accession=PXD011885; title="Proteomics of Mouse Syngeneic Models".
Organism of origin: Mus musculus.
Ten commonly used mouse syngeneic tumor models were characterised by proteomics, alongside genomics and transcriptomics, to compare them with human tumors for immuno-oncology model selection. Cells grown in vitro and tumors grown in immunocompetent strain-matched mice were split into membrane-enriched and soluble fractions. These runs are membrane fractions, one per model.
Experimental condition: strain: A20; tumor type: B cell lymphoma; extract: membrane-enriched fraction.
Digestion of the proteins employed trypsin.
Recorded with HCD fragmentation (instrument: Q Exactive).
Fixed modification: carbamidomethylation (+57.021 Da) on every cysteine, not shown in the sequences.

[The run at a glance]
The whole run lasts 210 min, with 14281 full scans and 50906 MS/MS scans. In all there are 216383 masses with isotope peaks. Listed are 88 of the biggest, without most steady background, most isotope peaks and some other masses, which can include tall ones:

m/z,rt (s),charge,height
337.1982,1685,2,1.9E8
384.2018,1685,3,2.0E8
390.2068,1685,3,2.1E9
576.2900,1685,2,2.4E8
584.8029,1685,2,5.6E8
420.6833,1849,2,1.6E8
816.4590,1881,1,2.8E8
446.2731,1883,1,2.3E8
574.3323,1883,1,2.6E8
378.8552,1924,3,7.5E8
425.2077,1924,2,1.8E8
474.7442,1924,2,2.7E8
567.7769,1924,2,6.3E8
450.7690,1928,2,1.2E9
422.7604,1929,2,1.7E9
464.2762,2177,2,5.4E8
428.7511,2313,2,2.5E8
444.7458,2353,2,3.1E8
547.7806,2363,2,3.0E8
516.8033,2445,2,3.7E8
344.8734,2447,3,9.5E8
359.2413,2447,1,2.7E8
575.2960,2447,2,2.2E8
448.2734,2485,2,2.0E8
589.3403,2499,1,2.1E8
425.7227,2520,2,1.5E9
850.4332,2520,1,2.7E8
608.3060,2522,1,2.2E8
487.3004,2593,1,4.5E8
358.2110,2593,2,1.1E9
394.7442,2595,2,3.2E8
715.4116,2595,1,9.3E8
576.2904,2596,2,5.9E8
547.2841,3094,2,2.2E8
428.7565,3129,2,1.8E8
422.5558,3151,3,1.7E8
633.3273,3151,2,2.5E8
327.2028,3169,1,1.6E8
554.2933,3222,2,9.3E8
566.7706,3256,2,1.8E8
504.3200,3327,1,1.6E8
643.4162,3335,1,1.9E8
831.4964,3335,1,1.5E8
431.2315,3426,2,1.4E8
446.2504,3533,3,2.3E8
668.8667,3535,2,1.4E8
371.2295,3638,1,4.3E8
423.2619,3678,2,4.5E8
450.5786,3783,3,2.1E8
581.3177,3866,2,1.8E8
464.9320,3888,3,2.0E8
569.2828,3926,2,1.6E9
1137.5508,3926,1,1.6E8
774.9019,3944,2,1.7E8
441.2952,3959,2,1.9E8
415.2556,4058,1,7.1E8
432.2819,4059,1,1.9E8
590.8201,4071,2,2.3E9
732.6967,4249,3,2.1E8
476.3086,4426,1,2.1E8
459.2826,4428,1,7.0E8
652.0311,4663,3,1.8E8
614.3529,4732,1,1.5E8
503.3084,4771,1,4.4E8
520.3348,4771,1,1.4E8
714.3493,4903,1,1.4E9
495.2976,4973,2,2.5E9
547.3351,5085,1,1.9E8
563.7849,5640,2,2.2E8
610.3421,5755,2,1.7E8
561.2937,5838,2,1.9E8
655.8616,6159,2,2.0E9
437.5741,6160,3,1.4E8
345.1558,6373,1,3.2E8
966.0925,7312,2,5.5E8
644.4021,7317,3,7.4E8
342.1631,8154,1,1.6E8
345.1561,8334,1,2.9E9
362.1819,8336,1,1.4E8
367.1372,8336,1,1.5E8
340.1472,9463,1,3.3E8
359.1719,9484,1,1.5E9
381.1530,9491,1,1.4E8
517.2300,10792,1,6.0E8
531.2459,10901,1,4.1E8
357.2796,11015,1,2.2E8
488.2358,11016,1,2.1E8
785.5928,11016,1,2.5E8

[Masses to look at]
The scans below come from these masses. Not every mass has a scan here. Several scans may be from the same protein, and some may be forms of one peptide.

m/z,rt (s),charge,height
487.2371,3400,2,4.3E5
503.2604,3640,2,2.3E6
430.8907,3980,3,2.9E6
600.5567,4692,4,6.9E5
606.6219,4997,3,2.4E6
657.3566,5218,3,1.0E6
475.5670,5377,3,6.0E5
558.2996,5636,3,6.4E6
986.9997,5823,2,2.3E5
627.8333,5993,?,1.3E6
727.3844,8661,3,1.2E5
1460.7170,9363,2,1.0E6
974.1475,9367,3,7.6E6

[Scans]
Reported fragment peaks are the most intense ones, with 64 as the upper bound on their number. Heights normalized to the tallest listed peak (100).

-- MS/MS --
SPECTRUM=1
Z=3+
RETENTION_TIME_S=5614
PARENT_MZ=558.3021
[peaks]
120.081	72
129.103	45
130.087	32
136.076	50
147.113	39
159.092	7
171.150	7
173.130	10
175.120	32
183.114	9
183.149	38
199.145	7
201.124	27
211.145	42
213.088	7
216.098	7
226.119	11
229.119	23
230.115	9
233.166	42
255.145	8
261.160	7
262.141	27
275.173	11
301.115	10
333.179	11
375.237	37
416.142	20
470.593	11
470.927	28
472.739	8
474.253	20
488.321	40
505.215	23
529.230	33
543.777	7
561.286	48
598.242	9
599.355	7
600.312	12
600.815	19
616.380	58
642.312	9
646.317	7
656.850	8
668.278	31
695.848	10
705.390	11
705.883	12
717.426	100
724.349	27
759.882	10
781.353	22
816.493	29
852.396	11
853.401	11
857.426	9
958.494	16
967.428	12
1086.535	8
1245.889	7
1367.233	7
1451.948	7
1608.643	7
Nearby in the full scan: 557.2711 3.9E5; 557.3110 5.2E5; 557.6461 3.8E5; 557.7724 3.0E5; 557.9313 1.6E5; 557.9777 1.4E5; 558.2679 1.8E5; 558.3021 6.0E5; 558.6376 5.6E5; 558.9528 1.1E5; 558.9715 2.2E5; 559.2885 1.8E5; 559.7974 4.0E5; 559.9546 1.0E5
Explained peaks: {"y1 +R": 175.120, "y3 +SL": 375.237, "y4 +I": 488.321, "y5 +Q": 616.380, "y6 +T": 717.426, "y7 +V": 816.493, "b2 +ID": 229.119, "b5 +GQD": 529.230, "b6 +I": 642.312, "y5-NH3": 599.355, "a2": 201.124, "int DGQ": 301.115, "int DGQD": 416.142}
ID: IDGQDISQVTQISLR, 99%
From: ATP-binding cassette sub-family B member 6 (Abcb6, Q9DC29)

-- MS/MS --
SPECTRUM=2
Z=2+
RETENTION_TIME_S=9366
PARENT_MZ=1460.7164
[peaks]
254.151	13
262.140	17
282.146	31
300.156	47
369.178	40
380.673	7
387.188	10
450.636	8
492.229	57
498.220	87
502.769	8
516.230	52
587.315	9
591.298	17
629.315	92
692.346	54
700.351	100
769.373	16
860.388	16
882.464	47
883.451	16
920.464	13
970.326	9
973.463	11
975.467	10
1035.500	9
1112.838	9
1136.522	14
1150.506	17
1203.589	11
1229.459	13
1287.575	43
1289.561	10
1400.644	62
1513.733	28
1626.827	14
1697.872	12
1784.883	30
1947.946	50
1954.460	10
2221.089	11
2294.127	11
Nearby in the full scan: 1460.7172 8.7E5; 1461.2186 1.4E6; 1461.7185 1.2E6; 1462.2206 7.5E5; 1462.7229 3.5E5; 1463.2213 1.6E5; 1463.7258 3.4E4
Explained peaks: {"y2 +DK": 262.140, "y4 +TE": 492.229, "y5 +V": 591.298, "y6 +T": 692.346, "y8 +EV": 920.464, "y9 +D": 1035.500, "y10 +D": 1150.506, "y11 +H": 1287.575, "y12 +L": 1400.644, "y13 +I": 1513.733, "y14 +L": 1626.827, "y15 +A": 1697.872, "y16 +S": 1784.883, "y17 +Y": 1947.946, "y19 +CI": 2221.089, "b3 +[Acetyl]-ASV": 300.156, "b4 +S": 387.188, "b5 +E": 516.230, "b6 +L": 629.315, "b7 +A": 700.351, "b8 +C": 860.388, "b9 +I": 973.463, "b10 +Y": 1136.522, "b3-H2O": 282.146, "b4-H2O": 369.178, "b5-H2O": 498.220}
ID: [Acetyl]-ASVSELACIYSALILHDDEVTVTEDK, 99%
From: Large ribosomal subunit protein P1 (Rplp1, P47955)

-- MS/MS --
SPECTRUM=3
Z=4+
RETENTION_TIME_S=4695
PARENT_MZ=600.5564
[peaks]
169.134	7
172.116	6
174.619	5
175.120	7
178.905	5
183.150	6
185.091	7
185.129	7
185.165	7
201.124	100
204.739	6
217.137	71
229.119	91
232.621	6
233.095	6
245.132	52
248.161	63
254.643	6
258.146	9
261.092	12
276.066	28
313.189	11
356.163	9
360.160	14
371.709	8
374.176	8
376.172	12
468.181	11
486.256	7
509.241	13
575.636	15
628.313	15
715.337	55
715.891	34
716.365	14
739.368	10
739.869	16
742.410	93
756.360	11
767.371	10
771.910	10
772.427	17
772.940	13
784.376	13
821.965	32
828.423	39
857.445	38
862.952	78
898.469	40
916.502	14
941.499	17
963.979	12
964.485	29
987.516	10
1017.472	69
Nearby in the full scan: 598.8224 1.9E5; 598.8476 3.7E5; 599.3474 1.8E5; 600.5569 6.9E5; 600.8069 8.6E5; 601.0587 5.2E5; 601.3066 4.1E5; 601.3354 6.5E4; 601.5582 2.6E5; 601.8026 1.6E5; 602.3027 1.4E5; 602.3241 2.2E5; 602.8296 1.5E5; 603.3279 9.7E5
Explained peaks: {"y2 +TK": 248.161, "y5 +HQD": 628.313, "y6 +S": 715.337, "y7 +L": 828.423, "y8 +L": 941.499, "y15^2": 862.952, "y15^3": 575.636, "y16^2 +A": 898.469, "y17^2 +M": 963.979, "y20^3 +EML": 767.371, "b2 +VE": 229.119, "b3 +M": 360.160, "b9": 987.516, "a2": 201.124, "int PS": 185.091, "int ML-CO": 217.137, "int EM-CO": 233.095, "int ML": 245.132, "int KE": 258.146, "int EM": 261.092, "int PSK": 313.189, "int EML-H2O": 356.163, "int EML": 374.176, "int MLM": 376.172, "int SHQD": 468.181}
ID: VEMLMAPSKEQDVLLSHQDTK, 99%
From: Kinectin (Ktn1, Q61595)

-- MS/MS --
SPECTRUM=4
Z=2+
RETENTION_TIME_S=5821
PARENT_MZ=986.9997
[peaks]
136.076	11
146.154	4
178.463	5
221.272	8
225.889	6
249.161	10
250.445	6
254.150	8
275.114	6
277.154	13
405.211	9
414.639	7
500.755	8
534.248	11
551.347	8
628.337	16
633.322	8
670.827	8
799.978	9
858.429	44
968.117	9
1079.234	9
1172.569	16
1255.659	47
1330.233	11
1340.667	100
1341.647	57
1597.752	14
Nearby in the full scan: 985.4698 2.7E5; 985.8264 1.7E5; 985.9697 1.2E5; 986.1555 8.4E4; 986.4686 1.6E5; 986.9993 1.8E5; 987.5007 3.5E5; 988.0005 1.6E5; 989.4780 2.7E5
Explained peaks: {"y8": 858.429, "y11 +WGA": 1172.569, "y13 +PA": 1340.667, "y13^2": 670.827, "y16 +GAE": 1597.752, "b2 +YL": 277.154, "b6": 633.322, "a2": 249.161, "imm. Y": 136.076}
ID: YLVGAEPAWGAPGTVDVDR, 90%
From: Mitochondrial-processing peptidase subunit alpha (Pmpca, Q9DC61)

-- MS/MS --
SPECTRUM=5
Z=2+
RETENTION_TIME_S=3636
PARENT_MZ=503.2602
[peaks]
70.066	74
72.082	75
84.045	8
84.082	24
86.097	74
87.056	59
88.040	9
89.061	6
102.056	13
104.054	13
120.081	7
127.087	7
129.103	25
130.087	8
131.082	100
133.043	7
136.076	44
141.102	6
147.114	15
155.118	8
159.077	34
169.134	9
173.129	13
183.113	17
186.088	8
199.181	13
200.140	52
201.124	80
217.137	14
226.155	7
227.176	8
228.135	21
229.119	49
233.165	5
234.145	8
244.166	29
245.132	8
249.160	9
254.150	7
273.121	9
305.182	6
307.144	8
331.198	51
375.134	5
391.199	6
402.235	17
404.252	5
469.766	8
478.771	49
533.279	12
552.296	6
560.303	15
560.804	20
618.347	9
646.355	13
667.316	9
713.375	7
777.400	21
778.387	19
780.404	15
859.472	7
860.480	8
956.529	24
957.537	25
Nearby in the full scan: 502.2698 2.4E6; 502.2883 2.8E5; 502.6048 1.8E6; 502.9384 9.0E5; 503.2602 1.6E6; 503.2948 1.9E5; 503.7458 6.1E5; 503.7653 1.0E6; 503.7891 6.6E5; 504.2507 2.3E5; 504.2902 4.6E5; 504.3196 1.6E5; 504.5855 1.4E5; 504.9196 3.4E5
Explained peaks: {"y1 +K": 147.114, "y2 +S": 234.145, "y3 +P": 331.198, "y4 +A": 402.235, "y5 +M": 533.279, "y6 +L": 646.355, "y7 +M": 777.400, "b2 +VE": 229.119, "y1-H2O": 129.103, "y1-NH3": 130.087, "a2": 201.124, "imm. P": 70.066, "imm. V": 72.082, "imm. E-H2O": 84.045, "imm. K-NH3": 84.082, "imm. L/I": 86.097, "imm. E": 102.056, "imm. M": 104.054}
ID: VEMLMAPSK, 99%
From: Kinectin (Ktn1, Q61595)

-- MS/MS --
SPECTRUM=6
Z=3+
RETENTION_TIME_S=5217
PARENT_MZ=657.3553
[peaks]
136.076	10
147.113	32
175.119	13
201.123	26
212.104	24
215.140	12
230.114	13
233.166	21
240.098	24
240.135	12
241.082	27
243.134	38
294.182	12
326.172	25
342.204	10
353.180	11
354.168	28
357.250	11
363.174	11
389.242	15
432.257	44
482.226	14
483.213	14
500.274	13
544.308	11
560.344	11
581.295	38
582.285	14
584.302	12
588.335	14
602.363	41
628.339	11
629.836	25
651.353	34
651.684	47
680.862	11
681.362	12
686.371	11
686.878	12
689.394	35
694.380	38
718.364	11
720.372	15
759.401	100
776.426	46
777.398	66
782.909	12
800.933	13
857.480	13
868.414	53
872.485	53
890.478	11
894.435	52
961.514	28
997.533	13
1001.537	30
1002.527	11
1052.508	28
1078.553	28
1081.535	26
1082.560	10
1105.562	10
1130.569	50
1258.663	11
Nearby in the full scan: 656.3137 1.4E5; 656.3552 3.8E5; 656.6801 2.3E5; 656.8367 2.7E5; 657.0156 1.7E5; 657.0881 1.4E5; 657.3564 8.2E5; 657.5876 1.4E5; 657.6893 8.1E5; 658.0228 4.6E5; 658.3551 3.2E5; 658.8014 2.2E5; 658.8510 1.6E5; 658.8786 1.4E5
Explained peaks: {"y1 +K": 147.113, "y3 +LE": 389.242, "y5 +AQ": 588.335, "y7 +GN": 759.401, "y8 +I": 872.485, "y9 +E": 1001.537, "y10 +E": 1130.569, "y11 +K": 1258.663, "y11^2": 629.836, "y12^2 +L": 686.371, "y4-NH3": 500.274, "b2-H2O": 240.098, "b2-NH3": 241.082, "b3-H2O": 353.180, "b3-NH3": 354.168, "b4-H2O": 482.226, "b4-NH3": 483.213, "b5-H2O": 581.295, "b6-H2O": 694.380, "b9-NH3": 1081.535, "a2": 230.114, "prec-H2O^3": 651.353, "prec-NH3^3": 651.684, "int EI-CO": 215.140, "int EI": 243.134, "int IEV": 342.204, "y12^2 13C": 686.878}
ID: QEIEVLKEEIGNAQLEK, 99%
From: Kinectin (Ktn1, Q61595)

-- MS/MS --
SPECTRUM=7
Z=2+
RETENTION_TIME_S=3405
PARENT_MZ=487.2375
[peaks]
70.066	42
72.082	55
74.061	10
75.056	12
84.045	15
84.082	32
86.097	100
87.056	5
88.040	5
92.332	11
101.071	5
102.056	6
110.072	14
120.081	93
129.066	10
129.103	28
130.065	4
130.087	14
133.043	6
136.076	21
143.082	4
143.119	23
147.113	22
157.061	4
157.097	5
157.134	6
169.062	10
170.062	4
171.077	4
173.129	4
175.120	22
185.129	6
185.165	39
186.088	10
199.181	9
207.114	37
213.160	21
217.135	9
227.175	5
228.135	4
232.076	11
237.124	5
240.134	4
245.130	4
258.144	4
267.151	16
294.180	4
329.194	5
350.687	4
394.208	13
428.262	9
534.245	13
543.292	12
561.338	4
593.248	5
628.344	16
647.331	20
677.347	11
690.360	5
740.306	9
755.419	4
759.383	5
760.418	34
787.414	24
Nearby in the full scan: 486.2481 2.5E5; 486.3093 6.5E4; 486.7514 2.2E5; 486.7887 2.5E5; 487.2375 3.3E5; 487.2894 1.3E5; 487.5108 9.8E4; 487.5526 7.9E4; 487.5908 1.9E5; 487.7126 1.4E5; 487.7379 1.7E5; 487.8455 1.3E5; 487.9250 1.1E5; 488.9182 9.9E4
Explained peaks: no ion series assigned
ID: none found

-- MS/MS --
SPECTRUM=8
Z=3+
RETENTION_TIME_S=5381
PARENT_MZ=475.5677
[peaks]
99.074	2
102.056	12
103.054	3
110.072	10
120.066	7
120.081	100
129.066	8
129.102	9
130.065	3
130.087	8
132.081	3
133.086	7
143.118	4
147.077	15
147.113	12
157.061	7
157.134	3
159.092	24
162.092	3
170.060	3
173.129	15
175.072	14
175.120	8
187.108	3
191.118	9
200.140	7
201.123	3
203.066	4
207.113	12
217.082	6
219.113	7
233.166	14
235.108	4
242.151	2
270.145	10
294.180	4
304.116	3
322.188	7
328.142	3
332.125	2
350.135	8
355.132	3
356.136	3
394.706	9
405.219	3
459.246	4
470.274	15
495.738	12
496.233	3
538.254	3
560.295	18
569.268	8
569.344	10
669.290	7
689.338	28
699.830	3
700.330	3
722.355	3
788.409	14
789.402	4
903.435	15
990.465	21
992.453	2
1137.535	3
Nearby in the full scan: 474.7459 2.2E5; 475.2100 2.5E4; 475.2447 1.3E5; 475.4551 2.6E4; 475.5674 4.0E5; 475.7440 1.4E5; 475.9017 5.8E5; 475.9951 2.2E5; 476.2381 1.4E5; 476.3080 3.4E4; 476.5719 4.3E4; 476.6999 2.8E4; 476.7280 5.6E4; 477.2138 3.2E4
Explained peaks: {"y1 +R": 175.120, "y2 +F": 322.188, "y3 +H": 459.246, "y4 +T": 560.295, "y5 +E": 689.338, "y6 +V": 788.409, "y6^2": 394.706, "y7 +D": 903.435, "y8 +S": 990.465, "y8^2": 495.738, "y9 +F": 1137.535, "y9^2": 569.268, "b2 +SS": 175.072, "b2-H2O": 157.061, "b3-H2O": 270.145, "a2": 147.077, "int SI-CO": 173.129, "int SI": 201.123, "int SD": 203.066, "int FS-CO": 207.113, "int FS": 235.108, "int FSD-H2O": 332.125, "int FSD": 350.135, "imm. E": 102.056, "imm. H": 110.072, "imm. F": 120.081}
ID: SSIFSDVETHFR, 99%
From: Zinc finger protein 280C (Znf280c, Q6P3Y5)

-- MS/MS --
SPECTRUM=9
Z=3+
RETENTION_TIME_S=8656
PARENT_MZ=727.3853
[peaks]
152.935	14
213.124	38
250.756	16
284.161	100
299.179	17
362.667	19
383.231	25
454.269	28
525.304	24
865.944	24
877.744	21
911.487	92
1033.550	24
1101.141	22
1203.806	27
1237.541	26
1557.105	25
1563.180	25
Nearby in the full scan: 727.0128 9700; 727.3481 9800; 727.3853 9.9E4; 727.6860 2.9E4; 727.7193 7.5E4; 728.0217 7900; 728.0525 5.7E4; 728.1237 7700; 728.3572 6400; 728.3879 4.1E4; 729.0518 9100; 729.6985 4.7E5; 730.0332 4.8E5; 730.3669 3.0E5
Explained peaks: {"y9": 911.487, "b2 +[Acetyl]-AV": 213.124, "b3 +A": 284.161, "b4 +V": 383.231, "b5 +A": 454.269, "b6 +A": 525.304}
ID: [Acetyl]-AVAVAAAGVLMGSEPGPAEELAK, 90%
From: ATP-dependent RNA helicase DHX8 (Dhx8, A2A4P0)

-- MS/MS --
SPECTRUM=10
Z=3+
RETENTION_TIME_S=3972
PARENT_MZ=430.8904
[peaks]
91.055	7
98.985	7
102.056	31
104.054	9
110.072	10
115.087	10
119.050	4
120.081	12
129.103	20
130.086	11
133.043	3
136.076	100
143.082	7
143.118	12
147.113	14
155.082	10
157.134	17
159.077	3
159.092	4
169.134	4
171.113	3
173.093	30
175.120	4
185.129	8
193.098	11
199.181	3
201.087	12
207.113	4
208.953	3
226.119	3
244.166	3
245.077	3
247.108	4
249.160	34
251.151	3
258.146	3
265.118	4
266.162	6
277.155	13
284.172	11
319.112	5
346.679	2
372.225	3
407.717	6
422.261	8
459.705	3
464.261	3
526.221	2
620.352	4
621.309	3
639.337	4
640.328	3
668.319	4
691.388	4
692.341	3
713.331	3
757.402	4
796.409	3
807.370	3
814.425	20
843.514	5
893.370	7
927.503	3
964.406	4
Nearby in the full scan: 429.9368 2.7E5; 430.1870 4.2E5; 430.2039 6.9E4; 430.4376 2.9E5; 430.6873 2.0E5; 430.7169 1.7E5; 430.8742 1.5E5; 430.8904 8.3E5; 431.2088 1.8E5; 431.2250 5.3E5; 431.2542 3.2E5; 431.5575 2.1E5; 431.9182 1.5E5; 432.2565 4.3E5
Explained peaks: {"y1 +K": 147.113, "y2 +H": 284.172, "y6": 757.402, "y7 +G": 814.425, "y7^2": 407.717, "y8 +L": 927.503, "y8^2": 464.261, "b2 +AE": 201.087, "y1-H2O": 129.103, "y1-NH3": 130.086, "y2-H2O": 266.162, "y7-H2O": 796.409, "a2": 173.093, "int LGS": 258.146, "imm. E": 102.056, "imm. H": 110.072, "imm. C(cam)": 133.043, "imm. Y": 136.076}
ID: AEYLGSCLLHK, 99%
From: Long-chain-fatty-acid--CoA ligase 5 (Acsl5, Q8JZR0)

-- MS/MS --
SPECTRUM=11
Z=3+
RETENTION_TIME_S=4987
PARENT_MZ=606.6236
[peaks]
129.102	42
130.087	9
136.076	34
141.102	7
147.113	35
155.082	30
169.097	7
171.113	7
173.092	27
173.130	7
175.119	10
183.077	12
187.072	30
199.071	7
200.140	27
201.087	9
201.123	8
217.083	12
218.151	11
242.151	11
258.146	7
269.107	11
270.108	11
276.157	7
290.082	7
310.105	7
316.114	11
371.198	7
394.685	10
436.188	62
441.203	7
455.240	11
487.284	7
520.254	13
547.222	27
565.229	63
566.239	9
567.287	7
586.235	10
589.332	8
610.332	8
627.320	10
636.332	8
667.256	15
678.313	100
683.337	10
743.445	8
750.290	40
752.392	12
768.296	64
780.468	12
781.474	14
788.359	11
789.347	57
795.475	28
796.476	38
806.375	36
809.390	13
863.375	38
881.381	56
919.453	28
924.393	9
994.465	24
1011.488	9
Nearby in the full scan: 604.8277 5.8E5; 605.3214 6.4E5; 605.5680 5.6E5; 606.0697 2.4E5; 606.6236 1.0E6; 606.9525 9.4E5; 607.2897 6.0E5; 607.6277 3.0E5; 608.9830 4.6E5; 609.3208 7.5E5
Explained peaks: {"y1 +K": 147.113, "y2 +E": 276.157, "y3 +C": 436.188, "y4 +E": 565.229, "y5 +L": 678.313, "y6 +Q": 806.375, "y7 +L": 919.453, "y13^2": 809.390, "b2 +EA": 201.087, "b11^2": 627.320, "y1-H2O": 129.102, "y1-NH3": 130.087, "y2-H2O": 258.146, "y4-H2O": 547.222, "y6-H2O": 788.359, "y6-NH3": 789.347, "y6-H2O^2": 394.685, "b2-H2O": 183.077, "b3-H2O": 270.108, "b6-H2O": 667.256, "b7-H2O": 768.296, "b8-H2O": 881.381, "b8-H2O^2": 441.203, "b9-H2O": 994.465, "a2": 173.092, "int SE-H2O": 199.071, "int SE": 217.083, "int LQ": 242.151, "int MH": 269.107, "int EC": 290.082}
ID: EASEMHTLLQLECEK, 99%
From: Kinectin (Ktn1, Q61595)

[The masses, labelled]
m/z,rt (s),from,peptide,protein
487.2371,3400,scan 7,unassigned,-
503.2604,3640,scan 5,VEMLMAPSK,Ktn1
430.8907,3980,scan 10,AEYLGSCLLHK,Acsl5
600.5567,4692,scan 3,VEMLMAPSKEQDVLLSHQDTK,Ktn1
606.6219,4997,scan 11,EASEMHTLLQLECEK,Ktn1
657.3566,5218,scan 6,QEIEVLKEEIGNAQLEK,Ktn1
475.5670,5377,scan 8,SSIFSDVETHFR,Znf280c
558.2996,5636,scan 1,IDGQDISQVTQISLR,Abcb6
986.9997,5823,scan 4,YLVGAEPAWGAPGTVDVDR,Pmpca
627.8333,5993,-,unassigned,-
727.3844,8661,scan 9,[Acetyl]-AVAVAAAGVLMGSEPGPAEELAK,Dhx8
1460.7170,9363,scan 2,[Acetyl]-ASVSELACIYSALILHDDEVTVTEDK,Rplp1
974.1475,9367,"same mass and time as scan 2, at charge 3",[Acetyl]-ASVSELACIYSALILHDDEVTVTEDK,Rplp1

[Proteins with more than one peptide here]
- Scans 3, 5, 6 and 11: 4 peptides of Kinectin (Ktn1, Q61595). These scans cover residues 183-203, 839-855 and 1100-1114 of its 1327 residues.